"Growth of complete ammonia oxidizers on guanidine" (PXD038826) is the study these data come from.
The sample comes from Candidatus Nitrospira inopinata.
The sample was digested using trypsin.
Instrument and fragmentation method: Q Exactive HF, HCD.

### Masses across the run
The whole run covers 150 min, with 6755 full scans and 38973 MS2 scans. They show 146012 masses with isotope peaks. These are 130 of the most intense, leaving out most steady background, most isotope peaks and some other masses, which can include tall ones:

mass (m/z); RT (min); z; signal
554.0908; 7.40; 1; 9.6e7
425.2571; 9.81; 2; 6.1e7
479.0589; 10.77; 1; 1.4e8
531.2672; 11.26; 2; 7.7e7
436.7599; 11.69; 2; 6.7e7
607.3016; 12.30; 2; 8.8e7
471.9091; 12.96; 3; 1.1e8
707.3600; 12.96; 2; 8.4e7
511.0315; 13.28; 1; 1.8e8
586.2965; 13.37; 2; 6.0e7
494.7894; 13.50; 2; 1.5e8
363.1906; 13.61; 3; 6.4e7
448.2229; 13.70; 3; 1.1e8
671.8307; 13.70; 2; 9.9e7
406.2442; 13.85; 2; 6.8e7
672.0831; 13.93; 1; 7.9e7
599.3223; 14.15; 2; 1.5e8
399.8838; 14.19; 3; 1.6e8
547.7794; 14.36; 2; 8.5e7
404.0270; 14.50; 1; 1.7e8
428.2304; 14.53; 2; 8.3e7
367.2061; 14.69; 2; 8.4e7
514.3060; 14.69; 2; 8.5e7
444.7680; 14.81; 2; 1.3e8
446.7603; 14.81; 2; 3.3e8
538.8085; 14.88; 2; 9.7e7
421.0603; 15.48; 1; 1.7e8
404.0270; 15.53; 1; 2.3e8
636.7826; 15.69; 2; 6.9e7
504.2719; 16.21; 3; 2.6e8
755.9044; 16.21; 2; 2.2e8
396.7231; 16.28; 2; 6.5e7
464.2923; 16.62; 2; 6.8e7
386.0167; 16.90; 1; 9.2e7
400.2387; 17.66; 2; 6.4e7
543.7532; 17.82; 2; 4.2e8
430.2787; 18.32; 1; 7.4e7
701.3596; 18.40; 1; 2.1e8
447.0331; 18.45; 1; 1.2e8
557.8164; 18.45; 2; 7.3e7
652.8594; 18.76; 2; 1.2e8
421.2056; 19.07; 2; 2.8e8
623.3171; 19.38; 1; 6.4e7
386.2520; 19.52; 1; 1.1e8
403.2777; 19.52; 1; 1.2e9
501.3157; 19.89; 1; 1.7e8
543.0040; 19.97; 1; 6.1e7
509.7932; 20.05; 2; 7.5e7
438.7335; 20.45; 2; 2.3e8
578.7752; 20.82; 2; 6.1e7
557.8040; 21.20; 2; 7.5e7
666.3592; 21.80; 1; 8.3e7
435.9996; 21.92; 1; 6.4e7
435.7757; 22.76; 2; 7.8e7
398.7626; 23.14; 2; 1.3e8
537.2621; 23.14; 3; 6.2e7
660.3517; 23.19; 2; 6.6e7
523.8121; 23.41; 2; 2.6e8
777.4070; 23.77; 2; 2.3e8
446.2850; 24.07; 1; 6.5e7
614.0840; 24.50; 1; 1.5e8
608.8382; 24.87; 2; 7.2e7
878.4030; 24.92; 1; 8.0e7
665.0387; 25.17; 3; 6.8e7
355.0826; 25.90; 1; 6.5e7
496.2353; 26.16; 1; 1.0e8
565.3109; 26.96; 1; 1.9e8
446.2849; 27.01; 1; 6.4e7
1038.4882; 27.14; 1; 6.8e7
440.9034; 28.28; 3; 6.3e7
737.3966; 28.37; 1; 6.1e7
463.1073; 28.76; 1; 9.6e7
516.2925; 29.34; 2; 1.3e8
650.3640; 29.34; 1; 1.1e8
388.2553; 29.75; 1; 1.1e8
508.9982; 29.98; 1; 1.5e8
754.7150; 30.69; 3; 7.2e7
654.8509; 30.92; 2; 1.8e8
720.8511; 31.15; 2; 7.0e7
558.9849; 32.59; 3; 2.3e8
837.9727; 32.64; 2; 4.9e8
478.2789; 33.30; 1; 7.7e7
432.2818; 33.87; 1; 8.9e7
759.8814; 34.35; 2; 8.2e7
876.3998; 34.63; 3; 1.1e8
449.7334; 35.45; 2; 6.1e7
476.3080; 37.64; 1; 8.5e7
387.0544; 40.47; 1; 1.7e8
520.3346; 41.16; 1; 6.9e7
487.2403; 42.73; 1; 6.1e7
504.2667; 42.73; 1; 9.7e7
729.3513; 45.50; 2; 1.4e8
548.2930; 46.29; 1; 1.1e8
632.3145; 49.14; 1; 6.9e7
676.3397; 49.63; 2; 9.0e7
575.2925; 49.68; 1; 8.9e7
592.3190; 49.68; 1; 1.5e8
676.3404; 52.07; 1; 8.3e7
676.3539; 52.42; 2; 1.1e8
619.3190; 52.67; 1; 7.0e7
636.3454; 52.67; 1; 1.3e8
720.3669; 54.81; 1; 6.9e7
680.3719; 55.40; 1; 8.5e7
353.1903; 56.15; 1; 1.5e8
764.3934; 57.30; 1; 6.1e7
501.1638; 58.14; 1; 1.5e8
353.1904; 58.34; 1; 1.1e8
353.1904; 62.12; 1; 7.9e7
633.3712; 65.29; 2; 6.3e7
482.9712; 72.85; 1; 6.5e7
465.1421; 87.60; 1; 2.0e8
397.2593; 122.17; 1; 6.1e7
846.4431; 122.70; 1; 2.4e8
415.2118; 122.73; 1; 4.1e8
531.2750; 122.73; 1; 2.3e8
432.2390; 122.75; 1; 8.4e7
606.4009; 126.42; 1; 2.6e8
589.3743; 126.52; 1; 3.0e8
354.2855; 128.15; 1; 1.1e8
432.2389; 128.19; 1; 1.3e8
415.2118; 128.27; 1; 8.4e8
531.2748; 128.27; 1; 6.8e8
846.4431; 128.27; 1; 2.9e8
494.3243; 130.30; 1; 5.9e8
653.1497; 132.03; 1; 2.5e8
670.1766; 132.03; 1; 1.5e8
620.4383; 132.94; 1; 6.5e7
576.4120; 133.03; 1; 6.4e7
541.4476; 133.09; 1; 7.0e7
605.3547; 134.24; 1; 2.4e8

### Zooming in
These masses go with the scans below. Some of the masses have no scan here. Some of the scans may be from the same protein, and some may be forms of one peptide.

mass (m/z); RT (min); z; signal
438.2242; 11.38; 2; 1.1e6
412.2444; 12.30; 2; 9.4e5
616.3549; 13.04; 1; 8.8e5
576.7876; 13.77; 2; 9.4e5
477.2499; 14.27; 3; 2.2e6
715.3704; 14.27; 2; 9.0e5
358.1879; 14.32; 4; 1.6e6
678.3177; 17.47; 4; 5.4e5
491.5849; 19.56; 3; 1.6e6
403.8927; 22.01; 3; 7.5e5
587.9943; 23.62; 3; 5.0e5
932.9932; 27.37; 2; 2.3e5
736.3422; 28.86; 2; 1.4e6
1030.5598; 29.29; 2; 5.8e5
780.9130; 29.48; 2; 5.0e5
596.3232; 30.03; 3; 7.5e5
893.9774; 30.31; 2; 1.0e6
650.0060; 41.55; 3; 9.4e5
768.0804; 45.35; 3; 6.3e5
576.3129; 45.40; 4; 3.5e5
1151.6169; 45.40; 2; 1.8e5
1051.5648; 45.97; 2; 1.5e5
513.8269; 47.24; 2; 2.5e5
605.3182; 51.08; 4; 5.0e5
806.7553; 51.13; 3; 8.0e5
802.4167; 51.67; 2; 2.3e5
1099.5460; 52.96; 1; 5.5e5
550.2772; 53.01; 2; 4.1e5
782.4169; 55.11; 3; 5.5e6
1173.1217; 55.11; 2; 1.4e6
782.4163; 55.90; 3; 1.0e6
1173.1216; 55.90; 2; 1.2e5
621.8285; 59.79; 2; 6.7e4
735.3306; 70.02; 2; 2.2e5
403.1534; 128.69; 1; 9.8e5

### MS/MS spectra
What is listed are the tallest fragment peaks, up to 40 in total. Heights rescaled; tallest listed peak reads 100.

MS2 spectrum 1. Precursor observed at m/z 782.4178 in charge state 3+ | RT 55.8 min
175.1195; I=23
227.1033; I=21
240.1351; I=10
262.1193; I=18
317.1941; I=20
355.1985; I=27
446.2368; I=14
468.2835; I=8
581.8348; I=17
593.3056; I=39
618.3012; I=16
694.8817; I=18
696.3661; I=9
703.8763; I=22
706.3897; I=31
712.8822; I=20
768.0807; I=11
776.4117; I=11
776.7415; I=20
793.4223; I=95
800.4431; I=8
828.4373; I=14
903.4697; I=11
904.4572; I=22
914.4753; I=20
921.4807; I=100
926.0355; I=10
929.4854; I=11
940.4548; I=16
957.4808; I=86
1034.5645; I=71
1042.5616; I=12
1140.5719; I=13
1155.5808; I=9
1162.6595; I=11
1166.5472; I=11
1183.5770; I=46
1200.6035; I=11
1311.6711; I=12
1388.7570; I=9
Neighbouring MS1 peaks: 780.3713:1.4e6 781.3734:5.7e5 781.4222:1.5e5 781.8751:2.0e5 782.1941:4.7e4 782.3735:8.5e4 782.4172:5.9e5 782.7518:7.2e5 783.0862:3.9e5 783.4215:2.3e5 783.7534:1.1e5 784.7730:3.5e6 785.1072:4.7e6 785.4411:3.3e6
What each peak is: 175.1195 = y1 +R | 317.1941 = y3 +AA | 446.2368 = y4 +E | 593.3056 = y5 +F | 706.3897 = y6 +L | 793.4223 = y7 +S | 921.4807 = y8 +Q | 1034.5645 = y9 +L | 1162.6595 = y10 +K | 581.8348 = y10^2 | 1388.7570 = y12 +PE | 694.8817 = y12^2 | 1042.5616 = y18^2 | 262.1193 = b2 +[Carbamyl]-AF | 618.3012 = b5 +AER | 828.4373 = b7 +PI | 957.4808 = b8 +E | 1183.5770 = b10 +PE | 1311.6711 = b11 +K | 712.8822 = b12^2 +L | 903.4697 = y8-18 | 904.4572 = y8-17 | 940.4548 = b8-17 | 1166.5472 = b10-17 | 703.8763 = b12-18^2 | 800.4431 = a7 | 929.4854 = a8 | 1155.5808 = a10 | 776.4117 = precursor-18^3 | 776.7415 = precursor-17^3 | 227.1033 = internal-EP | 355.1985 = internal-PEK | 468.2835 = internal-PEKL
Proposed sequence: [Carbamyl]-AFAERPIEPEKLQSLFEAAR
How sure: 0.85
Next best: nothing close
Source protein: Nitroreductase (NITINOP_0163, A0A0S4KL71, Candidatus Nitrospira)

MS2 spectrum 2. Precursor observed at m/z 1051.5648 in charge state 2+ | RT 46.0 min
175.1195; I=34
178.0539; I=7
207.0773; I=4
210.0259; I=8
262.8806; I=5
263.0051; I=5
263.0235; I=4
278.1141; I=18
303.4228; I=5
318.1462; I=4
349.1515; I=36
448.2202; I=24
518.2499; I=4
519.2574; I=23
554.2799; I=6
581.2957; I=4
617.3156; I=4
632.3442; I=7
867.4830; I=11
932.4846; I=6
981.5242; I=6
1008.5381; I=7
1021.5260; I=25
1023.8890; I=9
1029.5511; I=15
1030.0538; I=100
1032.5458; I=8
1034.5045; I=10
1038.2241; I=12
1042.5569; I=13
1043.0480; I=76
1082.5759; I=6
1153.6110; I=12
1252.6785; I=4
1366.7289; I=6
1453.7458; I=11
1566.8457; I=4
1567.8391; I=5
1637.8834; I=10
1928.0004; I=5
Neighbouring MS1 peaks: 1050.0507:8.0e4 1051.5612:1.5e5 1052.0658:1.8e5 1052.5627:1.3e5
What each peak is: 175.1195 = y1 +R | 207.0773 = b1 +[Carbamyl]-Y | 278.1141 = b2 +A | 349.1515 = b3 +A | 448.2202 = b4 +V | 519.2574 = b5 +A | 632.3442 = b6 +L | 932.4846 = b9 +SNV | 1928.0004 = b18 | 867.4830 = y7-17 | 981.5242 = y8-17 | 1082.5759 = y9-17 | 1153.6110 = y10-17 | 1252.6785 = y11-17 | 1366.7289 = y12-17 | 1453.7458 = y13-17 | 1566.8457 = y14-17 | 1637.8834 = y15-17 | 1042.5569 = precursor-18^2 | 1043.0480 = precursor-17^2 | 1567.8391 = y14-17 M+1
Proposed sequence: [Carbamyl]-YAAVALSNVATNPNRTQLR
How sure: 0.40
Next best: nothing close
Source protein: Right handed beta helix domain-containing protein (NITINOP_2435, A0A0S4KUD4, Candidatus Nitrospira), if the peptide is right

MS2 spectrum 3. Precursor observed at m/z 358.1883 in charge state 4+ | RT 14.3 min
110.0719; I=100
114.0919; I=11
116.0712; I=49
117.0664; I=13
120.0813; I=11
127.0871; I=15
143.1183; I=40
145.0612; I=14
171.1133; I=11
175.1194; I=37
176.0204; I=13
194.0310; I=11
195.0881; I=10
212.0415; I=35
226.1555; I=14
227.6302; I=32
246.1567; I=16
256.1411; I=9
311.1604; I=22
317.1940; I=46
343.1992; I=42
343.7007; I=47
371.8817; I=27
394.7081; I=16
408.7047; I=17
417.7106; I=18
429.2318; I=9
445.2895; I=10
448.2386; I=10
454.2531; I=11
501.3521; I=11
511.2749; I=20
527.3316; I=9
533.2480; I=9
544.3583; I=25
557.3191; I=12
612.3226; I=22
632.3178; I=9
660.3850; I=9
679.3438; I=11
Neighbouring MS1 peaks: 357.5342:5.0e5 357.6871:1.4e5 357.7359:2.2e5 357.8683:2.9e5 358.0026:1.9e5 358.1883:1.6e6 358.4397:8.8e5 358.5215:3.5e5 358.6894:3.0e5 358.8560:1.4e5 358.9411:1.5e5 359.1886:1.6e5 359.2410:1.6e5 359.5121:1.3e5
What each peak is: 175.1194 = y1 +R | 246.1567 = y2 +A | 317.1940 = y3 +A | 454.2531 = y4 +H | 227.6302 = y4^2 | 511.2749 = y5 +G | 256.1411 = y5^2 | 612.3226 = y6 +T | 557.3191 = y10^2 | 371.8817 = y10^3 | 429.2318 = y12^3 +GD | 448.2386 = y13^3 +G | 145.0612 = b2 +SG | 117.0664 = a2 | 195.0881 = internal-GH | 110.0719 = imm. H | 120.0813 = imm. F
Proposed sequence: SGGDFRVVTGHAAR
How sure: 0.99
Next best: nothing close
Source protein: Right handed beta helix domain-containing protein (NITINOP_2435, A0A0S4KUD4, Candidatus Nitrospira)

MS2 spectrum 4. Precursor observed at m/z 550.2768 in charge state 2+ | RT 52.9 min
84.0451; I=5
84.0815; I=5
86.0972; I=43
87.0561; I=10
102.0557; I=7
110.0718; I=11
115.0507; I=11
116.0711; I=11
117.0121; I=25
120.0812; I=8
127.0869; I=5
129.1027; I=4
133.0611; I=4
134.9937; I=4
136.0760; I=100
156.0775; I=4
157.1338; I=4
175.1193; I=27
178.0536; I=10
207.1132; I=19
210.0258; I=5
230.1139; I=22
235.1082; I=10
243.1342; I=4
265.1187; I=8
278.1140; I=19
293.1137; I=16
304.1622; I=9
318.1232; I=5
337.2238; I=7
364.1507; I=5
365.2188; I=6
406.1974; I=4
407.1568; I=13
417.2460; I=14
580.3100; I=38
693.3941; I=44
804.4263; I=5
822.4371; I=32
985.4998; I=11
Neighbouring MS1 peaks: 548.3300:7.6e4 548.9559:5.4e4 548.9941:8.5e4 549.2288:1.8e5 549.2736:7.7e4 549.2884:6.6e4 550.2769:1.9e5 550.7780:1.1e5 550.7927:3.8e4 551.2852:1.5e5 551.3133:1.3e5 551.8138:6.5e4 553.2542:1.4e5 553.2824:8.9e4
What each peak is: 175.1193 = y1 +R | 304.1622 = y2 +E | 417.2460 = y3 +L | 580.3100 = y4 +Y | 693.3941 = y5 +L | 822.4371 = y6 +E | 985.4998 = y7 +Y | 115.0507 = b1 +[Carbamyl]-A | 278.1140 = b2 +Y | 407.1568 = b3 +E | 804.4263 = y6-18 | 87.0561 = a1 | 243.1342 = internal-EL | 265.1187 = internal-YE-28 | 293.1137 = internal-YE | 406.1974 = internal-YEL | 84.0451 = imm. E-18 | 86.0972 = imm. L/I | 102.0557 = imm. E | 136.0760 = imm. Y
Proposed sequence: [Carbamyl]-AYELYLER
How sure: 0.90
Next best: nothing close
Source protein: DUF2934 domain-containing protein (NITINOP_2950, A0A0S4L1Q0, Candidatus Nitrospira)

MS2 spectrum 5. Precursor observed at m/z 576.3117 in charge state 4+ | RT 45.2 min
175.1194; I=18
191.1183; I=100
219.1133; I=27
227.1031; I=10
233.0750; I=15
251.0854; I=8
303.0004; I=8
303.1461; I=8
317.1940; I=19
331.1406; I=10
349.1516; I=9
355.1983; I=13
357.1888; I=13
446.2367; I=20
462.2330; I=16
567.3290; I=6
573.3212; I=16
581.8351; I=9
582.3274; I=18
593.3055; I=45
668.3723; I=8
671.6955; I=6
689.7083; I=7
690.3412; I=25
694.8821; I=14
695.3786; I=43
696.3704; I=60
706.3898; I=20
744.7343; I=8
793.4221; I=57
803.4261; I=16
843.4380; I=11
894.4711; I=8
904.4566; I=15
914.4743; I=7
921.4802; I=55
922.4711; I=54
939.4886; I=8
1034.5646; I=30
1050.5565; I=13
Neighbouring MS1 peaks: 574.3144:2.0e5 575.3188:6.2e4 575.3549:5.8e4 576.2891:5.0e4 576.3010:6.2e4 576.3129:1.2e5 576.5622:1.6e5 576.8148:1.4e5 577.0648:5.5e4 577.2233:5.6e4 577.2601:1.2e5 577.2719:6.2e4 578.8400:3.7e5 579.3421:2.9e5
Relative to scan 1, the neutral mass is about 43.01 Da lighter. The peaks in common include scan 1's y4, y5, y6, y7, y8, y9, y10^2 and y12^2. Shifted by that mass: that scan's b8 to 914.4743.
What each peak is: 175.1194 = y1 +R | 317.1940 = y3 +AA | 446.2367 = y4 +E | 593.3055 = y5 +F | 706.3898 = y6 +L | 793.4221 = y7 +S | 921.4802 = y8 +Q | 1034.5646 = y9 +L | 581.8351 = y10^2 +K | 694.8821 = y12^2 +PE | 671.6955 = y17^3 | 695.3786 = y18^3 +A | 219.1133 = b2 +AF | 914.4743 = b8 | 904.4566 = y8-17 | 573.3212 = y10-17^2 | 191.1183 = a2 | 227.1031 = internal-EP | 355.1983 = internal-PEK | 357.1888 = internal-AER
Proposed sequence: AFAERPIEPEKLQSLFEAAR
How sure: 0.99
Next best: nothing close
Source protein: Nitroreductase (NITINOP_0163, A0A0S4KL71, Candidatus Nitrospira)

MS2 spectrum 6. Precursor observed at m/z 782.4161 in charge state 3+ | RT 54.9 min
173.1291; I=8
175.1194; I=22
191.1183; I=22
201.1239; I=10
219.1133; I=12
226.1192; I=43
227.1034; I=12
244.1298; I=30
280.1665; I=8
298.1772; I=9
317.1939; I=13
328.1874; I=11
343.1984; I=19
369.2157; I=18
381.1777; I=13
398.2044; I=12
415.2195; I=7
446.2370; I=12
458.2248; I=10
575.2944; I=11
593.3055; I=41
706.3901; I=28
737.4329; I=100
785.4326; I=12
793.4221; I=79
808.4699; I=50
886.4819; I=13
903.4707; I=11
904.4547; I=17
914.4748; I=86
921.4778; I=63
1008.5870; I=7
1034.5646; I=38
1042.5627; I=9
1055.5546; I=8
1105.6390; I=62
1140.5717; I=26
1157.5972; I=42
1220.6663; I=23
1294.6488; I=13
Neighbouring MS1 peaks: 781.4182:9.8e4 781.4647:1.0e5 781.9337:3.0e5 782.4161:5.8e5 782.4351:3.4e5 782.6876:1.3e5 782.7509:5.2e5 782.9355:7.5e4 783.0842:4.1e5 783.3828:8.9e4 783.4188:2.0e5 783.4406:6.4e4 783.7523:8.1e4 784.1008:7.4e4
The same precursor as scan 1. A modification may sit on another residue here, which would move the fragments between the two sites. Recurring here: scan 1's y1, y3, y4, y5, y6, y7, y8 and y9.
What each peak is: 175.1194 = y1 +R | 317.1939 = y3 +AA | 446.2370 = y4 +E | 593.3055 = y5 +F | 706.3901 = y6 +L | 793.4221 = y7 +S | 921.4778 = y8 +Q | 1034.5646 = y9 +L | 219.1133 = b2 +AF | 575.2944 = b5 +AER | 785.4326 = b7 +PI | 914.4748 = b8 +E | 1140.5717 = b10 +PE | 903.4707 = y8-18 | 904.4547 = y8-17 | 1055.5546 = y18-17^2 | 1294.6488 = b11-17 | 191.1183 = a2 | 886.4819 = a8 | 173.1291 = internal-SL-28 | 201.1239 = internal-SL | 227.1034 = internal-EP | 398.2044 = internal-PEK[Carbamyl]
Proposed sequence: AFAERPIEPEK[Carbamyl]LQSLFEAAR
How sure: 0.90
Next best: nothing close
Source protein: Nitroreductase (NITINOP_0163, A0A0S4KL71, Candidatus Nitrospira)

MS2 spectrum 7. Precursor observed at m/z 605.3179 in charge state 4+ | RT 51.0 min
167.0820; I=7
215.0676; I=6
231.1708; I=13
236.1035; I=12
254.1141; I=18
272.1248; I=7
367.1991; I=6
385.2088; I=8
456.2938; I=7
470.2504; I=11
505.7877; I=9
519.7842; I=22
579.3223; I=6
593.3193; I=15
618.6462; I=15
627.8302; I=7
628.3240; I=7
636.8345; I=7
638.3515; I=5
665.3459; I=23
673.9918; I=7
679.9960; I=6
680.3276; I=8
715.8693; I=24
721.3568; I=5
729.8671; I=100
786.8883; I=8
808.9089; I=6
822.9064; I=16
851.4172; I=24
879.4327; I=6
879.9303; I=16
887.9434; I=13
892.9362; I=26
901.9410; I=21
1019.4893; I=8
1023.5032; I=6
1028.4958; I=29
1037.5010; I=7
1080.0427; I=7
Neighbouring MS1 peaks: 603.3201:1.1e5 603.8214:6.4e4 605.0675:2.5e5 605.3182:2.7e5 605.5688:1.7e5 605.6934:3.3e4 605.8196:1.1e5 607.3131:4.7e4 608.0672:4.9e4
What each peak is: 231.1708 = y2 +LV | 470.2504 = b8^2 | 519.7842 = b9^2 +V | 593.3193 = b10^2 +F | 636.8345 = b11^2 +S | 665.3459 = b12^2 +G | 729.8671 = b13^2 +E | 822.9064 = b14^2 +W | 851.4172 = b15^2 +G | 901.9410 = b16^2 +T | 1037.5010 = b19^2 +PSS | 627.8302 = b11-18^2 | 628.3240 = b11-17^2 | 721.3568 = b13-17^2 | 892.9362 = b16-18^2 | 1028.4958 = b19-18^2 | 254.1141 = internal-PSS-18 | 272.1248 = internal-PSS | 385.2088 = internal-PSSL
Proposed sequence: RRHPASSFVFSGEWGTPSSLLV as its M+1 isotope
How sure: 0.99
Next best: nothing close
Source protein: Nitroreductase (NITINOP_0163, A0A0S4KL71, Candidatus Nitrospira)

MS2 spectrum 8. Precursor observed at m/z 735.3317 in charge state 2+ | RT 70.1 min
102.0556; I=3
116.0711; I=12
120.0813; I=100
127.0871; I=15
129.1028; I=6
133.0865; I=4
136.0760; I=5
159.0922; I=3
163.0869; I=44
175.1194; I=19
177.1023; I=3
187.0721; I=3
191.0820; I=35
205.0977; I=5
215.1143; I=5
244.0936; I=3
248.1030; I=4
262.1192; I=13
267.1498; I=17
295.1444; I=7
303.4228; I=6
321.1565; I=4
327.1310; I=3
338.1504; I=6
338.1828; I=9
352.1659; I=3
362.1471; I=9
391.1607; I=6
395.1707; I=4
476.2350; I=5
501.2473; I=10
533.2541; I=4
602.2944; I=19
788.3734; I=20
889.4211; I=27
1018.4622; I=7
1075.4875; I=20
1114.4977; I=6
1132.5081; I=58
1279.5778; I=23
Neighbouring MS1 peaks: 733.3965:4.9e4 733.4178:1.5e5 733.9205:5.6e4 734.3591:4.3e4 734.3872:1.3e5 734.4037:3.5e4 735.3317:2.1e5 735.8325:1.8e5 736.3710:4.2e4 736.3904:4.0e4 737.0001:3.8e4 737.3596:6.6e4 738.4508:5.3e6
What each peak is: 175.1194 = y1 +R | 338.1828 = y2 +Y | 501.2473 = y3 +Y | 602.2944 = y4 +T | 788.3734 = y5 +W | 889.4211 = y6 +T | 1018.4622 = y7 +E | 1075.4875 = y8 +G | 1132.5081 = y9 +G | 1279.5778 = y10 +F | 191.0820 = b1 +[Carbamyl]-F | 338.1504 = b2 +F | 395.1707 = b3 +G | 321.1565 = y2-17 | 1114.4977 = y9-18 | 163.0869 = a1 | 177.1023 = internal-FG-28 | 187.0721 = internal-GE | 205.0977 = internal-FG | 244.0936 = internal-GGE | 262.1192 = internal-FGG | 391.1607 = internal-FGGE | 102.0556 = imm. E | 120.0813 = imm. F | 136.0760 = imm. Y | 159.0922 = imm. W
Proposed sequence: [Carbamyl]-FFGGETWTYYR
How sure: 0.85
Next best: nothing close
Source protein: Lipoprotein (NITINOP_1241, A0A0S4KSM9, Candidatus Nitrospira)

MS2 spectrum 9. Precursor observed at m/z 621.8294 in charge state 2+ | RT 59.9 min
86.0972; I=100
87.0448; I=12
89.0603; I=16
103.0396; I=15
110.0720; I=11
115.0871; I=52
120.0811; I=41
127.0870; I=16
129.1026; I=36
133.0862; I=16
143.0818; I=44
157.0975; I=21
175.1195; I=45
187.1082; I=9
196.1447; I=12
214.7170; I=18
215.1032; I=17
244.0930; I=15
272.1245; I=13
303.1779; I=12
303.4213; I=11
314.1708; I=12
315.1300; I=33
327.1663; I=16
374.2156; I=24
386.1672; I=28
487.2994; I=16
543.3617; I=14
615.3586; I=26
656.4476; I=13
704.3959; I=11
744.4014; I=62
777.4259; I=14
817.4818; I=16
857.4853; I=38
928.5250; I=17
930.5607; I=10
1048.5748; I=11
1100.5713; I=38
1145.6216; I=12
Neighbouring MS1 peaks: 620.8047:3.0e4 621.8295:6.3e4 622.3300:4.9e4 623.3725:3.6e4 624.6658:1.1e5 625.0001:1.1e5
What each peak is: 175.1195 = y1 +R | 303.1779 = y2 +Q | 374.2156 = y3 +A | 487.2994 = y4 +L | 615.3586 = y5 +Q | 744.4014 = y6 +E | 857.4853 = y7 +L | 928.5250 = y8 +A | 1100.5713 = y10 +GD | 143.0818 = b1 +[Carbamyl]-V | 315.1300 = b3 +GD | 386.1672 = b4 +A | 115.0871 = a1 | 244.0930 = internal-GDA | 314.1708 = internal-ALE | 86.0972 = imm. L/I
Proposed sequence: [Carbamyl]-VGDALEQLAQR
How sure: 0.85
Next best: nothing close
Source protein: Putative 2,5-diketo-D-gluconic acid reductase (NITINOP_2687, A0A0S4KYZ1, Candidatus Nitrospira)

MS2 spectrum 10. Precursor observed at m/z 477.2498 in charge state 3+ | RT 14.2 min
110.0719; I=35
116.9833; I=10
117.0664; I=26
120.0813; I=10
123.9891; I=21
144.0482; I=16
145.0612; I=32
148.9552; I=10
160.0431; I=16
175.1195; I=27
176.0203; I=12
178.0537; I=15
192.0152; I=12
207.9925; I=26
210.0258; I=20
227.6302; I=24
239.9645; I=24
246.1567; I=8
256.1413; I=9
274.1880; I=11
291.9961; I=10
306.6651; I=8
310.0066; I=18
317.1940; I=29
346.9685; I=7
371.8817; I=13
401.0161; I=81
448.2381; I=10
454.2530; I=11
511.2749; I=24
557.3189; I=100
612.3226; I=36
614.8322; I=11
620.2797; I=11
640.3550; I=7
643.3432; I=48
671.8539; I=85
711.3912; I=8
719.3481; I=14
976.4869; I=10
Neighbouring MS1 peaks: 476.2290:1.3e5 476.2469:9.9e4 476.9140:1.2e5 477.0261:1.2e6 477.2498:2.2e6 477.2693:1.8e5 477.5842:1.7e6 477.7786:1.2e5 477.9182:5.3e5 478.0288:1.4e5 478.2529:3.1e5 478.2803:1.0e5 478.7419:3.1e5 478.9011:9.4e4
The same neutral mass as scan 3, in a different charge state and at about the same time. Shared peaks include that scan's y3, y4, y4^2, y5, y5^2, y6, y10^2 and y13^3.
What each peak is: 175.1195 = y1 +R | 246.1567 = y2 +A | 317.1940 = y3 +A | 454.2530 = y4 +H | 227.6302 = y4^2 | 511.2749 = y5 +G | 256.1413 = y5^2 | 612.3226 = y6 +T | 306.6651 = y6^2 | 711.3912 = y7 +V | 557.3189 = y10^2 +FRV | 614.8322 = y11^2 +D | 643.3432 = y12^2 +G | 671.8539 = y13^2 +G | 448.2381 = y13^3 | 145.0612 = b2 +SG | 620.2797 = b6 | 719.3481 = b7 +V | 976.4869 = b10 +VTG | 117.0664 = a2 | 110.0719 = imm. H | 120.0813 = imm. F
Proposed sequence: SGGDFRVVTGHAAR
How sure: 0.99
Next best: nothing close
Source protein: Right handed beta helix domain-containing protein (NITINOP_2435, A0A0S4KUD4, Candidatus Nitrospira)

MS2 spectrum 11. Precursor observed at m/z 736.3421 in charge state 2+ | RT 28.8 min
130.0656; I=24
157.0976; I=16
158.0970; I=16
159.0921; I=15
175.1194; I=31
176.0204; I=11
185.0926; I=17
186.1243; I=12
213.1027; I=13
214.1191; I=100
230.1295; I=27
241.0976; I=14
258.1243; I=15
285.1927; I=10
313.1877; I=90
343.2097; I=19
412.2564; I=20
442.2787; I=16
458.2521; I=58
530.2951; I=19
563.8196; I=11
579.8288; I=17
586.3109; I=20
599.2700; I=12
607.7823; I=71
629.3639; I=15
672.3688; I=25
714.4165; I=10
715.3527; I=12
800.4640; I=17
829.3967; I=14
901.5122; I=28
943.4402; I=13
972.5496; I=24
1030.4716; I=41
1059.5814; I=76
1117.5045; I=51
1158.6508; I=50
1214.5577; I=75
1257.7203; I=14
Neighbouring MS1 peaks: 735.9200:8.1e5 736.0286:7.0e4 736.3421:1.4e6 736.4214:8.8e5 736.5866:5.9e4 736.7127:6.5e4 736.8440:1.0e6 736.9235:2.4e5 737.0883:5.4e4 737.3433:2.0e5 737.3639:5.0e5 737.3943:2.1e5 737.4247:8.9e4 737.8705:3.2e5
What each peak is: 175.1194 = y1 +R | 458.2521 = y3 +PW | 586.3109 = y4 +Q | 715.3527 = y5 +E | 829.3967 = y6 +N | 943.4402 = y7 +N | 1030.4716 = y8 +S | 1117.5045 = y9 +S | 1214.5577 = y10 +P | 607.7823 = y10^2 | 258.1243 = b2 +WA | 599.2700 = y10-17^2 | 230.1295 = a2 | 159.0921 = imm. W
Proposed sequence: WAPSSNNEQPWR
How sure: 0.99
Next best: nothing close
Source protein: Nitroreductase (NITINOP_0163, A0A0S4KL71, Candidatus Nitrospira)

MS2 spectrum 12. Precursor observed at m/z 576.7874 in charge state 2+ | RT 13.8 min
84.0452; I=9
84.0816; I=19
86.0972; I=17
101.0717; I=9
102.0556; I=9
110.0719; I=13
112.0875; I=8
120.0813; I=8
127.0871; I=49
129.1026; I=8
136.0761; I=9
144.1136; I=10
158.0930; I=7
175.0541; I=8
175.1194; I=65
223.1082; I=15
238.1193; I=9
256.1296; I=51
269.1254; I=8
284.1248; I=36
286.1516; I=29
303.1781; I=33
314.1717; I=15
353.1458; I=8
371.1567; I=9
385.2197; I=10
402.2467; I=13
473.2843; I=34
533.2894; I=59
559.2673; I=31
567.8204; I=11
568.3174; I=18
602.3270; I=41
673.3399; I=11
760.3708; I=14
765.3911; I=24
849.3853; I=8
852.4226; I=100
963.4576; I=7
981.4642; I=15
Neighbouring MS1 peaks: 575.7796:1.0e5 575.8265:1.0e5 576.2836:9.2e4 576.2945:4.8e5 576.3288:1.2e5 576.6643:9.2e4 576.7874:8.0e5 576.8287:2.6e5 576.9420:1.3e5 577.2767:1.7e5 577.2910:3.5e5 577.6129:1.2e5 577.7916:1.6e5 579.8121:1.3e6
What each peak is: no ion series assigned
Proposed sequence: unknown

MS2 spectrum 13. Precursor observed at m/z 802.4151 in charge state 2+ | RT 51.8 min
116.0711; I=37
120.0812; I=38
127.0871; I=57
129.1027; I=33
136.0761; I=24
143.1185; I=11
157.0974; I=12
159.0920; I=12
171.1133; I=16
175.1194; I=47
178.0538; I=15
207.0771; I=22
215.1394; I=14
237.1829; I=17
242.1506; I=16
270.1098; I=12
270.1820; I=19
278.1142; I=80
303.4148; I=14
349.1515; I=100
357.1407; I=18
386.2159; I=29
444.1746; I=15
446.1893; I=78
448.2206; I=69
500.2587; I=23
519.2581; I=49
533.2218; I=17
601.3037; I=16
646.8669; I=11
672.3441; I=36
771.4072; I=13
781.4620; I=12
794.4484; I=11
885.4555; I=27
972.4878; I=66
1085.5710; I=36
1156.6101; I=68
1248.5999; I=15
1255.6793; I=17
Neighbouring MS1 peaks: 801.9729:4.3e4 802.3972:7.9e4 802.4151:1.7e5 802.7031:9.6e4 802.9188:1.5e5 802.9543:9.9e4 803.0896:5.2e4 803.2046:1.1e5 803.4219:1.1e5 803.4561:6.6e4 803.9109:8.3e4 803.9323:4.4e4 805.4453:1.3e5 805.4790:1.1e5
What each peak is: 175.1194 = y1 +R | 386.2159 = y3 +PN | 500.2587 = y4 +N | 601.3037 = y5 +T | 672.3441 = y6 +A | 771.4072 = y7 +V | 885.4555 = y8 +N | 972.4878 = y9 +S | 1085.5710 = y10 +L | 1156.6101 = y11 +A | 1255.6793 = y12 +V | 207.0771 = b1 +[Carbamyl]-Y | 278.1142 = b2 +A | 349.1515 = b3 +A | 448.2206 = b4 +V | 519.2581 = b5 +A | 143.1185 = internal-AV-28 | 171.1133 = internal-AV | 242.1506 = internal-AAV | 136.0761 = imm. Y
Proposed sequence: [Carbamyl]-YAAVALSNVATNPNR
How sure: 0.90
Next best: nothing close
Source protein: Right handed beta helix domain-containing protein (NITINOP_2435, A0A0S4KUD4, Candidatus Nitrospira)

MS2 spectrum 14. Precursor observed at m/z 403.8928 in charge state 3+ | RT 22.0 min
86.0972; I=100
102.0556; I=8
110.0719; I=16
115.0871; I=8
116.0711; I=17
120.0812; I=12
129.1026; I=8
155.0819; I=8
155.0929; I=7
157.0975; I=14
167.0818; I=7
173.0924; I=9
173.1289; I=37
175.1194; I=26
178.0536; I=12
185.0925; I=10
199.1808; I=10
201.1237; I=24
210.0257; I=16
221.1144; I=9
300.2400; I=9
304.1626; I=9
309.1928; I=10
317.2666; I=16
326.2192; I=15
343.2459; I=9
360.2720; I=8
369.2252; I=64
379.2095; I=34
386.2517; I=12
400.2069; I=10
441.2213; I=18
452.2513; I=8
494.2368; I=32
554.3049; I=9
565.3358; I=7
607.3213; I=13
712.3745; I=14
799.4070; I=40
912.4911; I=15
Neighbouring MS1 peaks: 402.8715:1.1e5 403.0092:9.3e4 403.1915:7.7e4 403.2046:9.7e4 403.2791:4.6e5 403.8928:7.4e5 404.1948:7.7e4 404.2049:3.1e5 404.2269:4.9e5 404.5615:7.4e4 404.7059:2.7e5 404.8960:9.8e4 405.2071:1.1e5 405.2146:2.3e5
What each peak is: 175.1194 = y1 +R | 304.1626 = y2 +E | 441.2213 = y3 +H | 221.1144 = y3^2 | 554.3049 = y4 +L | 712.3745 = y6 +GT | 799.4070 = y7 +S | 400.2069 = y7^2 | 912.4911 = y8 +L | 185.0925 = b2 +PS | 167.0818 = b2-18 | 157.0975 = a2 | 173.1289 = internal-SL-28 | 201.1237 = internal-SL | 86.0972 = imm. L/I | 102.0556 = imm. E | 110.0719 = imm. H
Proposed sequence: PSLLSGTLHER
How sure: 0.99
Next best: nothing close
Source protein: Nitroreductase (NITINOP_0163, A0A0S4KL71, Candidatus Nitrospira)

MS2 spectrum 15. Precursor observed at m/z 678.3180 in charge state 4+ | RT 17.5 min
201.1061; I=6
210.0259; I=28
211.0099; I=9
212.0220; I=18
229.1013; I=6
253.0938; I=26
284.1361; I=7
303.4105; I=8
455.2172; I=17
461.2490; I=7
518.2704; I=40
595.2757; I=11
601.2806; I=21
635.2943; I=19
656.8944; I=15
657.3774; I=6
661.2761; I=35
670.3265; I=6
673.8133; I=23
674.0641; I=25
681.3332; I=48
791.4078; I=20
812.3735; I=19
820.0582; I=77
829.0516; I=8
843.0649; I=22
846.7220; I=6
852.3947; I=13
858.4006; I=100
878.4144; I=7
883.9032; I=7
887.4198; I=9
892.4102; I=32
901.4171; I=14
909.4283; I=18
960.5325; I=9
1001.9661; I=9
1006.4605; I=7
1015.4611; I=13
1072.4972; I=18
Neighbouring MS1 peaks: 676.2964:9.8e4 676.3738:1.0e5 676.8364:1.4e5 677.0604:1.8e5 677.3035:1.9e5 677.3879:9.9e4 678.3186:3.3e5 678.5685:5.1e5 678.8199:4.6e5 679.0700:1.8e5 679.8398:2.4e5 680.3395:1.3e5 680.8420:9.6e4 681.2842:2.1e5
What each peak is: 461.2490 = y4 | 518.2704 = y5 +G | 681.3332 = y6 +Y | 812.3735 = y7 +M | 909.4283 = y8 +P | 455.2172 = y8^2 | 1072.4972 = y21^2 | 820.0582 = y24^3 +GTR | 858.4006 = y25^3 +N[Deamidated] | 253.0938 = b2 +HN[Deamidated] | 284.1361 = b5^2 +GTR | 901.4171 = b18^2 | 601.2806 = b18^3 | 1015.4611 = b20^2 +PM | 1006.4605 = b20-18^2 | 673.8133 = precursor-18^4 | 674.0641 = precursor-17^4 | 201.1061 = internal-PM-28 | 229.1013 = internal-PM
Proposed sequence: HN[Deamidated]GTRPSVSGGREYGTGSPMYGANTR
How sure: 0.85
Next best: nothing close
Source protein: Right handed beta helix domain-containing protein (NITINOP_2435, A0A0S4KUD4, Candidatus Nitrospira)

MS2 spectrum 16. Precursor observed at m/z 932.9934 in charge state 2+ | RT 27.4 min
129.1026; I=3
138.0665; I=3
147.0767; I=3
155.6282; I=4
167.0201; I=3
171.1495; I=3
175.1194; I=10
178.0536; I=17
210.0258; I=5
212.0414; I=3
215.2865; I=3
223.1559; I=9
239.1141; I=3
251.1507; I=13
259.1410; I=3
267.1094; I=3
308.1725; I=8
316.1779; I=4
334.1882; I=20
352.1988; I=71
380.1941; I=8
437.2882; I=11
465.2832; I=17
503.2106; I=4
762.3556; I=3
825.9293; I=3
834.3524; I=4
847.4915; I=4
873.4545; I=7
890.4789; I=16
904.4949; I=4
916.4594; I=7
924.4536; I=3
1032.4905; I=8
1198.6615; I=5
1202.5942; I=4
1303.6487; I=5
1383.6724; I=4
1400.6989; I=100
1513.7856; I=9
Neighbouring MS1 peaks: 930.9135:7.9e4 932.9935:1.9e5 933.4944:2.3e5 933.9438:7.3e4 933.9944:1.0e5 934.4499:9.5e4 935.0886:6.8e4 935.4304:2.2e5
What each peak is: 175.1194 = y1 +R | 834.3524 = y6 | 1032.4905 = y8 +VV | 1202.5942 = y10 +GI | 1303.6487 = y11 +T | 1400.6989 = y12 +P | 1513.7856 = y13 +L | 825.9293 = y14^2 +H | 352.1988 = b3 +ITH | 465.2832 = b4 +L | 1383.6724 = y12-17 | 334.1882 = b3-18 | 437.2882 = a4 | 223.1559 = internal-HL-28 | 239.1141 = internal-TH | 251.1507 = internal-HL
Proposed sequence: ITHLPTGIVVQC[Carbamidomethyl]QNER
How sure: 0.99
Next best: nothing close
Source protein: Peptide chain release factor 2 (prfB, A0A0S4KRS8, Candidatus Nitrospira)

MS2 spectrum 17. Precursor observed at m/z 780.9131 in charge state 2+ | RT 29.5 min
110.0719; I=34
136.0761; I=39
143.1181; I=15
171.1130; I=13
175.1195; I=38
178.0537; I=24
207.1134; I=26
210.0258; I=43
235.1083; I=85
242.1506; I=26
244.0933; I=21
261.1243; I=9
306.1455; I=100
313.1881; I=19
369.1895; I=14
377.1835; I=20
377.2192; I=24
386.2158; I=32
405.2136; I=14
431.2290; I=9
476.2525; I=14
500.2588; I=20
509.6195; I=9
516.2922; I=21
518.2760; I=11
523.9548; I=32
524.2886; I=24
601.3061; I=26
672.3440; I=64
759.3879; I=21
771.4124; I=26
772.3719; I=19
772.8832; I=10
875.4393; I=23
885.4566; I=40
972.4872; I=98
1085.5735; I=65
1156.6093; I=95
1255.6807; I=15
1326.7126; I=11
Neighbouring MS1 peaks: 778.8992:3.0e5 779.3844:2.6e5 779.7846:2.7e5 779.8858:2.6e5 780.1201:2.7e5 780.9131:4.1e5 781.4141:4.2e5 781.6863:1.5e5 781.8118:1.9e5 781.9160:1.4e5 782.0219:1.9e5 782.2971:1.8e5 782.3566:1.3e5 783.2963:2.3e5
Against scan 13, this peptide measures about 43.00 Da lighter. Recurring here: scan 13's y5, y6, y7, y8, y9, y10, y11 and y12. Shifted by that mass: that scan's b2 to 235.1083, b3 to 306.1455, b4 to 405.2136, b5 to 476.2525.
What each peak is: 175.1195 = y1 +R | 386.2158 = y3 +PN | 500.2588 = y4 +N | 601.3061 = y5 +T | 672.3440 = y6 +A | 771.4124 = y7 +V | 885.4566 = y8 +N | 972.4872 = y9 +S | 1085.5735 = y10 +L | 1156.6093 = y11 +A | 1255.6807 = y12 +V | 1326.7126 = y13 +A | 235.1083 = b2 +YA | 306.1455 = b3 +A | 405.2136 = b4 +V | 476.2525 = b5 +A | 369.1895 = y3-17 | 207.1134 = a2 | 377.2192 = a4 | 143.1181 = internal-AV-28 | 171.1130 = internal-AV | 242.1506 = internal-AAV | 313.1881 = internal-AAVA | 136.0761 = imm. Y
Proposed sequence: YAAVALSNVATNPNR
How sure: 0.99
Next best: nothing close
Source protein: Right handed beta helix domain-containing protein (NITINOP_2435, A0A0S4KUD4, Candidatus Nitrospira)

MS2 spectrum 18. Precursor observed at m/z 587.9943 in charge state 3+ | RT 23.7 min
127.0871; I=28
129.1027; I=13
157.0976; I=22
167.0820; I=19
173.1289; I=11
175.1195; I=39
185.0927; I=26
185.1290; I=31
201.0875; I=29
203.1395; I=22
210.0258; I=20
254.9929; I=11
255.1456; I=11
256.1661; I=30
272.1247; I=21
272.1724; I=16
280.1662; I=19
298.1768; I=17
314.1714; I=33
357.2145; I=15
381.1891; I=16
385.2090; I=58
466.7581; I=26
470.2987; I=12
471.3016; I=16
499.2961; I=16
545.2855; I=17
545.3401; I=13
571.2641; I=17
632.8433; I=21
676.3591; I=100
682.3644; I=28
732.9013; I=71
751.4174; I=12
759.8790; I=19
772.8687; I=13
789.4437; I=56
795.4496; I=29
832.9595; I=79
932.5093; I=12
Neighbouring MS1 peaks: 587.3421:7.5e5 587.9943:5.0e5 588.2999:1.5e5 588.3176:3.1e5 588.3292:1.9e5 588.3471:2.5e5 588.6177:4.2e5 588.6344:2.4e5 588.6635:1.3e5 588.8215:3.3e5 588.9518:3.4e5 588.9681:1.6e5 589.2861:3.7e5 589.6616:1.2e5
Relative to scan 14, the neutral mass is about 552.30 Da heavier. The peaks in common include scan 14's b2 and y1. Moved by the same mass, divided by the ion's charge: scan 14's y7^2 to 676.3591 (y12^2 here).
What each peak is: 175.1195 = y1 +R | 272.1724 = y2 +P | 632.8433 = y11^2 | 676.3591 = y12^2 +S | 732.9013 = y13^2 +L | 789.4437 = y14^2 +L | 832.9595 = y15^2 +S | 185.0927 = b2 +PS | 298.1768 = b3 +L | 255.1456 = y2-17 | 167.0820 = b2-18 | 280.1662 = b3-18 | 157.0976 = a2
Proposed sequence: PSLLSGTLHEREVAPR
How sure: 0.90
Next best: nothing close
Source protein: Nitroreductase (NITINOP_0163, A0A0S4KL71, Candidatus Nitrospira)

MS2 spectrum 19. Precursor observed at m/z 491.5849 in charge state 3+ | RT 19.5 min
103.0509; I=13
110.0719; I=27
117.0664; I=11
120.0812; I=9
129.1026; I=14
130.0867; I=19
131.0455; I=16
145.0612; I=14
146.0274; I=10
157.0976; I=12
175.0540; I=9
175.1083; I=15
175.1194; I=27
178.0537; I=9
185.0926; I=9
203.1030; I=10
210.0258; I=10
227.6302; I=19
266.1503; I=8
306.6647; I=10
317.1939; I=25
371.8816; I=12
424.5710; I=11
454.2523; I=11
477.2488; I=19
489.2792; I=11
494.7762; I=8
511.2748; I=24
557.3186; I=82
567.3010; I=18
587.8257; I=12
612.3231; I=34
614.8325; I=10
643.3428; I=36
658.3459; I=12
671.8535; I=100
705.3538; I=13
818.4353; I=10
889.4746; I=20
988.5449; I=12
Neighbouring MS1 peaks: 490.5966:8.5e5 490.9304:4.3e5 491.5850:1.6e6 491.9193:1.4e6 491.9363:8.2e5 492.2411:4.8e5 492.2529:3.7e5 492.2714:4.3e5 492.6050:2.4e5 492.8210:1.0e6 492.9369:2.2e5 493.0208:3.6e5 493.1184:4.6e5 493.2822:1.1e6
Relative to scan 10, this peptide measures about 43.01 Da heavier. Shared peaks include scan 10's y4^2, y5, y6, y6^2, y10^2, y11^2, y12^2 and y13^2.
What each peak is: 175.1194 = y1 +R | 317.1939 = y3 +AA | 454.2523 = y4 +H | 227.6302 = y4^2 | 511.2748 = y5 +G | 612.3231 = y6 +T | 306.6647 = y6^2 | 557.3186 = y10^2 | 614.8325 = y11^2 +D | 643.3428 = y12^2 +G | 671.8535 = y13^2 +G | 131.0455 = b1 +[Carbamyl]-S | 103.0509 = a1 | 110.0719 = imm. H | 120.0812 = imm. F
Proposed sequence: [Carbamyl]-SGGDFRVVTGHAAR
How sure: 0.85
Next best: nothing close
Source protein: Right handed beta helix domain-containing protein (NITINOP_2435, A0A0S4KUD4, Candidatus Nitrospira)

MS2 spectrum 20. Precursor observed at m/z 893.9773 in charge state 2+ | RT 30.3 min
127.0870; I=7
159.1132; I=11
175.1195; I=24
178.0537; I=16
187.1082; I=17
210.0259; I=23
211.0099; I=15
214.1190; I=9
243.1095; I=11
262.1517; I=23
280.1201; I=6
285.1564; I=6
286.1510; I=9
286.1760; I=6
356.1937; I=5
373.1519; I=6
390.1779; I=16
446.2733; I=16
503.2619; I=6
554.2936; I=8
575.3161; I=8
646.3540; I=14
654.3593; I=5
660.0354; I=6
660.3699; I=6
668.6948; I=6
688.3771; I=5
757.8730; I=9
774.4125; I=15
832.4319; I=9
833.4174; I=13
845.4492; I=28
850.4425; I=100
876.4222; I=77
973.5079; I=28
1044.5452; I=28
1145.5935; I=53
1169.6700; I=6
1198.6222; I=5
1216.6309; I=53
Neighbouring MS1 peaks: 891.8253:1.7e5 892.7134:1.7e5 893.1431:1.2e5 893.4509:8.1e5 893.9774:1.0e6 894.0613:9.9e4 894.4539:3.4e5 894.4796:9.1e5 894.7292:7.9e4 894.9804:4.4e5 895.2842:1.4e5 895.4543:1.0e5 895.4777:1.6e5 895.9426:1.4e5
What each peak is: 175.1195 = y1 +R | 446.2733 = y4 +GTI | 575.3161 = y5 +E | 646.3540 = y6 +A | 774.4125 = y7 +Q | 845.4492 = y8 +A | 973.5079 = y9 +Q | 1044.5452 = y10 +A | 1145.5935 = y11 +T | 1216.6309 = y12 +A | 187.1082 = b2 +SV | 286.1760 = b3 +V | 1198.6222 = y12-18 | 554.2936 = b5-17 | 159.1132 = a2 | 214.1190 = internal-VN | 286.1510 = internal-NK[Carbamyl]
Proposed sequence: SVVNK[Carbamyl]ATAQAQAEGTIR
How sure: 0.90
Next best: nothing close
Source protein: ADP-L-glycero-D-manno-heptose-6-epimerase (hldD, A0A0S4KLQ1, Candidatus Nitrospira)

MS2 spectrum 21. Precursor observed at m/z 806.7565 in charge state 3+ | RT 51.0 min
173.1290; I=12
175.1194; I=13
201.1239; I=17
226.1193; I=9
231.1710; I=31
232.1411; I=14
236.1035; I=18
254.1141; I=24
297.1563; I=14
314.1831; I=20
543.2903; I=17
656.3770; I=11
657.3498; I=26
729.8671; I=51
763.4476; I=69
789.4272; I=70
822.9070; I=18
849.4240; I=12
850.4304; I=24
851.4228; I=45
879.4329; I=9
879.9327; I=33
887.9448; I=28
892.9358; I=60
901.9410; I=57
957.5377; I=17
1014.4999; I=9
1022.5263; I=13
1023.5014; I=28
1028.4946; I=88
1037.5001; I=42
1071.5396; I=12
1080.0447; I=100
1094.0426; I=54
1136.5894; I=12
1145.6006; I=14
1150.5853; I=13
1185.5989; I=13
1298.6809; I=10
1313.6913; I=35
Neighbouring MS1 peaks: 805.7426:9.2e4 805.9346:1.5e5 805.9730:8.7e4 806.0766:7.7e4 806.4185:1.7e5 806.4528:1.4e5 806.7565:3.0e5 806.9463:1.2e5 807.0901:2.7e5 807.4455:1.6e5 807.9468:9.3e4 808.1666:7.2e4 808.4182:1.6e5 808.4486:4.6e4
What each peak is: 231.1710 = y2 +LV | 729.8671 = b13^2 | 822.9070 = b14^2 +W | 851.4228 = b15^2 +G | 901.9410 = b16^2 +T | 1037.5001 = b19^2 +PSS | 1094.0426 = b20^2 +L | 1150.5853 = b21^2 +L | 892.9358 = b16-18^2 | 1028.4946 = b19-18^2 | 173.1290 = internal-SL-28 | 201.1239 = internal-SL
Proposed sequence: RRHPASSFVFSGEWGTPSSLLV as its M+1 isotope
How sure: 0.90
Next best: nothing close
Source protein: Nitroreductase (NITINOP_0163, A0A0S4KL71, Candidatus Nitrospira)

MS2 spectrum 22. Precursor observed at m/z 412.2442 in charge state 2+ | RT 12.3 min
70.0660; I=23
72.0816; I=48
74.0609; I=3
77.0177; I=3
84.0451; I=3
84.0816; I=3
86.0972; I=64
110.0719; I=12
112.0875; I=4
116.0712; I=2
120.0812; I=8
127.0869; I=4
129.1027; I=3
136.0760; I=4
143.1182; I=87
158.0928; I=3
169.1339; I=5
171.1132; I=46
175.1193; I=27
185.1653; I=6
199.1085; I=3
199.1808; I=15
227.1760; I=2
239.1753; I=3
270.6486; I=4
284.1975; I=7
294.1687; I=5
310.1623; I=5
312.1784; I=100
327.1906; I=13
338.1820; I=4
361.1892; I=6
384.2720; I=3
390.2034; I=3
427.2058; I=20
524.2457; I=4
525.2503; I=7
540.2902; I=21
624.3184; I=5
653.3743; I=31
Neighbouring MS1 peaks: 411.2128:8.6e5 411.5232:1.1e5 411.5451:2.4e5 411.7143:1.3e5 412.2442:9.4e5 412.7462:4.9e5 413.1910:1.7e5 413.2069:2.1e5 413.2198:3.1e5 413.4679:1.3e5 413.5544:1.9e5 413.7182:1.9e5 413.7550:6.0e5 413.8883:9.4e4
What each peak is: 175.1193 = y1 +R | 312.1784 = y2 +H | 427.2058 = y3 +D | 540.2902 = y4 +I | 270.6486 = y4^2 | 653.3743 = y5 +L | 327.1906 = y5^2 | 171.1132 = b2 +AV | 284.1975 = b3 +L | 158.0928 = y1-17 | 294.1687 = y2-18 | 143.1182 = a2 | 199.1808 = internal-LI-28 | 227.1760 = internal-LI | 72.0816 = imm. V | 86.0972 = imm. L/I | 110.0719 = imm. H | 112.0875 = imm. R-17
Proposed sequence: AVLIDHR
How sure: 0.80
Next best: nothing close
Source protein: Putative 2,5-diketo-D-gluconic acid reductase (NITINOP_2687, A0A0S4KYZ1, Candidatus Nitrospira), if the peptide is right

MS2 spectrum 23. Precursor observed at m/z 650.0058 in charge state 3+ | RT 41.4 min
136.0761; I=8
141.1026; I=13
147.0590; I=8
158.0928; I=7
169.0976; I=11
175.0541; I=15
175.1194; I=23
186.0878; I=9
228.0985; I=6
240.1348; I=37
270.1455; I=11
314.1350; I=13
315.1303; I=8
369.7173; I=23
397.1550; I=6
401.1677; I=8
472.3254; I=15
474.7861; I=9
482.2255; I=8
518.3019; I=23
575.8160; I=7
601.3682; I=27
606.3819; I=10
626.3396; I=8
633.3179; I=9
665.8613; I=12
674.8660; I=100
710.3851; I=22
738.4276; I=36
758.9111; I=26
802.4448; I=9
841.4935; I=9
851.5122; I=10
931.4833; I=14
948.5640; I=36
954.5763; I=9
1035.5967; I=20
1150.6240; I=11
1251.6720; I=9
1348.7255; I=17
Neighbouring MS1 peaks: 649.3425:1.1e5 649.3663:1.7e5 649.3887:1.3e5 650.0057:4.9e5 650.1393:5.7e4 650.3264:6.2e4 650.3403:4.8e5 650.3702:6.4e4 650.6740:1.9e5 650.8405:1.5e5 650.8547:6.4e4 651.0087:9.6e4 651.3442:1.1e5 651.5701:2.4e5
What each peak is: 175.1194 = y1 +R | 472.3254 = y4 +LLA | 601.3682 = y5 +E | 738.4276 = y6 +H | 369.7173 = y6^2 | 851.5122 = y7 +I | 948.5640 = y8 +P | 474.7861 = y8^2 | 1035.5967 = y9 +S | 518.3019 = y9^2 | 1150.6240 = y10 +D | 575.8160 = y10^2 | 1251.6720 = y11 +T | 626.3396 = y11^2 | 1348.7255 = y12 +P | 674.8660 = y12^2 | 710.3851 = y13^2 +A | 758.9111 = y14^2 +P | 175.0541 = b1 +[Carbamyl]-M | 158.0928 = y1-17 | 665.8613 = y12-18^2 | 147.0590 = a1 | 141.1026 = internal-PA-28 | 169.0976 = internal-PA | 270.1455 = internal-APT | 314.1350 = internal-PTD | 401.1677 = internal-PTDS | 482.2255 = internal-PAPTD
Proposed sequence: [Carbamyl]-MEKPAPTDSPIHELLAR
How sure: 0.75
Next best: MEK[Carbamyl]PAPTDSPIHELLAR (prob. 0.10)
Source protein: Nitroreductase (NITINOP_0163, A0A0S4KL71, Candidatus Nitrospira)

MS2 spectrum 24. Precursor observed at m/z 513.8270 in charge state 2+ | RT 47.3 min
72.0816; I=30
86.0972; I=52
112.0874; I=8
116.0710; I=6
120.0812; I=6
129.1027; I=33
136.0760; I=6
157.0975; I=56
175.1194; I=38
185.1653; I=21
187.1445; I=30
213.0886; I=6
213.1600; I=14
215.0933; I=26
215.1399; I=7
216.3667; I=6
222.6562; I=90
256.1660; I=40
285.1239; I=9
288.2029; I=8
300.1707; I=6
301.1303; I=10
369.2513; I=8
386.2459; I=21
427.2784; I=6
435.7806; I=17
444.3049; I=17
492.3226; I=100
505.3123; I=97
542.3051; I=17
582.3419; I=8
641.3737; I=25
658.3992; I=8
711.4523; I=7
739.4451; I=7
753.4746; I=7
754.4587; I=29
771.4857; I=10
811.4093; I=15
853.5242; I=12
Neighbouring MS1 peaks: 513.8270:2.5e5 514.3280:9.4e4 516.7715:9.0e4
What each peak is: 175.1194 = y1 +R | 288.2029 = y2 +L | 444.3049 = y3 +R | 658.3992 = y5 +VD | 771.4857 = y6 +L | 386.2459 = y6^2 | 435.7806 = y7^2 +V | 157.0975 = b1 +[Carbamyl]-L | 256.1660 = b2 +V | 369.2513 = b3 +L | 739.4451 = b6 +VDR | 427.2784 = y3-17 | 542.3051 = y4-17 | 641.3737 = y5-17 | 753.4746 = y6-18 | 754.4587 = y6-17 | 853.5242 = y7-17 | 129.1027 = a1 | 711.4523 = a6 | 505.3123 = precursor-17^2 | 185.1653 = internal-VL-28 | 213.1600 = internal-VL | 72.0816 = imm. V | 86.0972 = imm. L/I | 112.0874 = imm. R-17
Proposed sequence: [Carbamyl]-LVLVDRLR
How sure: 0.90
Next best: nothing close
Source protein: ADP-L-glycero-D-manno-heptose-6-epimerase (hldD, A0A0S4KLQ1, Candidatus Nitrospira)

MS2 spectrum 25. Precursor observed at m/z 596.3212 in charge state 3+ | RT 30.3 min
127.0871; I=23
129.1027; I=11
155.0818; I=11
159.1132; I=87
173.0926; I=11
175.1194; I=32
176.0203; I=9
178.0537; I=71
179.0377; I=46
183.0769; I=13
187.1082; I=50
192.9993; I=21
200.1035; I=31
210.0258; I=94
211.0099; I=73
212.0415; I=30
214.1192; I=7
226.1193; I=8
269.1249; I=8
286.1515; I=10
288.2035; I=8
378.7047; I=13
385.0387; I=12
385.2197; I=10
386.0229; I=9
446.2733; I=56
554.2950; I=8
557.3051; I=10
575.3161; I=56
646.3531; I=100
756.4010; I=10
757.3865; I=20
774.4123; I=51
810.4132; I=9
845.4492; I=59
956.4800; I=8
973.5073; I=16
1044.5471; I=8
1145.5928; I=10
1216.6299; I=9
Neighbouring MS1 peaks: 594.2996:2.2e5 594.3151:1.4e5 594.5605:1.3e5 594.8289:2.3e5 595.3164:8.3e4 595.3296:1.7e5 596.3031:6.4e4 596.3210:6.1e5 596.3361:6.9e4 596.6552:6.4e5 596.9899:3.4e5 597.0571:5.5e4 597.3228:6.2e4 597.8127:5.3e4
Same neutral mass as scan 20, at another charge and at about the same time. Shared peaks include that scan's y5, y6, y7, y8, y9, y10, y11 and y12.
What each peak is: 175.1194 = y1 +R | 288.2035 = y2 +I | 446.2733 = y4 +GT | 575.3161 = y5 +E | 646.3531 = y6 +A | 774.4123 = y7 +Q | 845.4492 = y8 +A | 973.5073 = y9 +Q | 1044.5471 = y10 +A | 1145.5928 = y11 +T | 1216.6299 = y12 +A | 187.1082 = b2 +SV | 557.3051 = y5-18 | 756.4010 = y7-18 | 757.3865 = y7-17 | 378.7047 = y7-18^2 | 956.4800 = y9-17 | 554.2950 = b5-17 | 159.1132 = a2 | 155.0818 = internal-AT-18 | 173.0926 = internal-AT | 200.1035 = internal-AQ | 214.1192 = internal-VN | 286.1515 = internal-NK[Carbamyl] | 385.2197 = internal-VNK[Carbamyl]
Proposed sequence: SVVNK[Carbamyl]ATAQAQAEGTIR
How sure: 0.90
Next best: nothing close
Source protein: ADP-L-glycero-D-manno-heptose-6-epimerase (hldD, A0A0S4KLQ1, Candidatus Nitrospira)

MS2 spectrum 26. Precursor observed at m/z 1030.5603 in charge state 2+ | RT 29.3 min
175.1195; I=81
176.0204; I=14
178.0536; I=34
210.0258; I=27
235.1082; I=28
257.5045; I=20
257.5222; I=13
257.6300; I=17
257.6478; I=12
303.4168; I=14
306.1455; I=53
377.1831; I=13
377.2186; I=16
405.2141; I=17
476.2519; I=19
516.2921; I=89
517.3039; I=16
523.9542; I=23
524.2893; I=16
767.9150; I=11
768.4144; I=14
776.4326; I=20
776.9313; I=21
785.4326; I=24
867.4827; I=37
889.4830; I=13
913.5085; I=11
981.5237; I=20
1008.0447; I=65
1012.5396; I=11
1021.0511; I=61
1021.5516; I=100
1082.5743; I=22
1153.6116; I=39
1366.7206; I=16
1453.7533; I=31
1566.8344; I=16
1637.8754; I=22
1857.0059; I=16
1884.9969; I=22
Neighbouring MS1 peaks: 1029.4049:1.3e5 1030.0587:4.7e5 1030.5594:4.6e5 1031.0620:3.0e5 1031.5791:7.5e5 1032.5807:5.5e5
What each peak is: 175.1195 = y1 +R | 235.1082 = b2 +YA | 306.1455 = b3 +A | 405.2141 = b4 +V | 476.2519 = b5 +A | 889.4830 = b9 | 1884.9969 = b18 | 867.4827 = y7-17 | 981.5237 = y8-17 | 1082.5743 = y9-17 | 1153.6116 = y10-17 | 1366.7206 = y12-17 | 1453.7533 = y13-17 | 1566.8344 = y14-17 | 1637.8754 = y15-17 | 377.2186 = a4 | 1857.0059 = a18 | 1021.0511 = precursor-18^2 | 1021.5516 = precursor-17^2
Proposed sequence: YAAVALSNVATNPNRTQLR as its M+1 isotope
How sure: 0.90
Next best: nothing close
Source protein: Right handed beta helix domain-containing protein (NITINOP_2435, A0A0S4KUD4, Candidatus Nitrospira)

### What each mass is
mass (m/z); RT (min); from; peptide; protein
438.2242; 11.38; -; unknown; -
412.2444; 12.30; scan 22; AVLIDHR (uncertain); Putative 2,5-diketo-D-gluconic acid reductase (A0A0S4KYZ1), if the peptide is right
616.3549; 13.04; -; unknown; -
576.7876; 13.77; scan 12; unknown; -
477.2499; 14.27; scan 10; SGGDFRVVTGHAAR; Right handed beta helix domain-containing protein (A0A0S4KUD4)
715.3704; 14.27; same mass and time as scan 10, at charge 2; SGGDFRVVTGHAAR; Right handed beta helix domain-containing protein (A0A0S4KUD4)
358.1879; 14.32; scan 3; SGGDFRVVTGHAAR; Right handed beta helix domain-containing protein (A0A0S4KUD4)
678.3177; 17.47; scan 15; HN[Deamidated]GTRPSVSGGREYGTGSPMYGANTR; Right handed beta helix domain-containing protein (A0A0S4KUD4)
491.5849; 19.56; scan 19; [Carbamyl]-SGGDFRVVTGHAAR; Right handed beta helix domain-containing protein (A0A0S4KUD4)
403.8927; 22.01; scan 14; PSLLSGTLHER; Nitroreductase (A0A0S4KL71)
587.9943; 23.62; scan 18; PSLLSGTLHEREVAPR; Nitroreductase (A0A0S4KL71)
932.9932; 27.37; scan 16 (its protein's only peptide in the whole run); ITHLPTGIVVQC[Carbamidomethyl]QNER; prfB (rests on one peptide)
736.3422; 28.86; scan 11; WAPSSNNEQPWR; Nitroreductase (A0A0S4KL71)
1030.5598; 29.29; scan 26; YAAVALSNVATNPNRTQLR as its M+1 isotope; Right handed beta helix domain-containing protein (A0A0S4KUD4)
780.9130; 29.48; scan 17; YAAVALSNVATNPNR; Right handed beta helix domain-containing protein (A0A0S4KUD4)
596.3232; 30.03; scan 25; SVVNK[Carbamyl]ATAQAQAEGTIR; hldD
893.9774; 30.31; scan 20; SVVNK[Carbamyl]ATAQAQAEGTIR; hldD
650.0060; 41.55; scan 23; [Carbamyl]-MEKPAPTDSPIHELLAR (site uncertain); Nitroreductase (A0A0S4KL71)
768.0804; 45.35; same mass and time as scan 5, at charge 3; AFAERPIEPEKLQSLFEAAR; Nitroreductase (A0A0S4KL71)
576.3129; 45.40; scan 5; AFAERPIEPEKLQSLFEAAR; Nitroreductase (A0A0S4KL71)
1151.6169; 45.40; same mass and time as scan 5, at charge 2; AFAERPIEPEKLQSLFEAAR; Nitroreductase (A0A0S4KL71)
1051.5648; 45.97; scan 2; [Carbamyl]-YAAVALSNVATNPNRTQLR (only a guess); Right handed beta helix domain-containing protein (A0A0S4KUD4), if the peptide is right
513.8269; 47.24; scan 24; [Carbamyl]-LVLVDRLR; hldD
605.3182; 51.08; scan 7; RRHPASSFVFSGEWGTPSSLLV as its M+1 isotope; Nitroreductase (A0A0S4KL71)
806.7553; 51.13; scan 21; RRHPASSFVFSGEWGTPSSLLV as its M+1 isotope; Nitroreductase (A0A0S4KL71)
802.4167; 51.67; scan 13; [Carbamyl]-YAAVALSNVATNPNR; Right handed beta helix domain-containing protein (A0A0S4KUD4)
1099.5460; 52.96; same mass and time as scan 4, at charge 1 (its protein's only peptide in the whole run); [Carbamyl]-AYELYLER; DUF2934 domain-containing protein (A0A0S4L1Q0) (rests on one peptide)
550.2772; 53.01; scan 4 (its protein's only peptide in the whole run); [Carbamyl]-AYELYLER; DUF2934 domain-containing protein (A0A0S4L1Q0) (rests on one peptide)
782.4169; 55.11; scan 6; AFAERPIEPEK[Carbamyl]LQSLFEAAR; Nitroreductase (A0A0S4KL71)
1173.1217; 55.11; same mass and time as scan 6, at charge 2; AFAERPIEPEK[Carbamyl]LQSLFEAAR; Nitroreductase (A0A0S4KL71)
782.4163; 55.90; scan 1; [Carbamyl]-AFAERPIEPEKLQSLFEAAR; Nitroreductase (A0A0S4KL71)
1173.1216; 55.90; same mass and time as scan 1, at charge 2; [Carbamyl]-AFAERPIEPEKLQSLFEAAR; Nitroreductase (A0A0S4KL71)
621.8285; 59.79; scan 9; [Carbamyl]-VGDALEQLAQR; Putative 2,5-diketo-D-gluconic acid reductase (A0A0S4KYZ1)
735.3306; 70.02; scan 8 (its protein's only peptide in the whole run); [Carbamyl]-FFGGETWTYYR; Lipoprotein (A0A0S4KSM9) (rests on one peptide)
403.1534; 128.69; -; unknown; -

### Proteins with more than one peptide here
- Scans 1, 5, 6, 7, 11, 14, 18, 21 and 23: 6 peptides of Nitroreductase (NITINOP_0163, A0A0S4KL71, Candidatus Nitrospira). These scans cover residues 1-17, 23-54 and 163-200 of its 200 residues.
- Scans 3, 10, 13, 15, 17, 19 and 26: 4 peptides of Right handed beta helix domain-containing protein (NITINOP_2435, A0A0S4KUD4, Candidatus Nitrospira). These scans cover residues 113-157 and 443-456 of its 503 residues. Scan 2 may belong here too.
- Scans 20, 24 and 25: 2 peptides of ADP-L-glycero-D-manno-heptose-6-epimerase (hldD, A0A0S4KLQ1, Candidatus Nitrospira). These scans cover residues 35-42 and 191-207 of its 338 residues.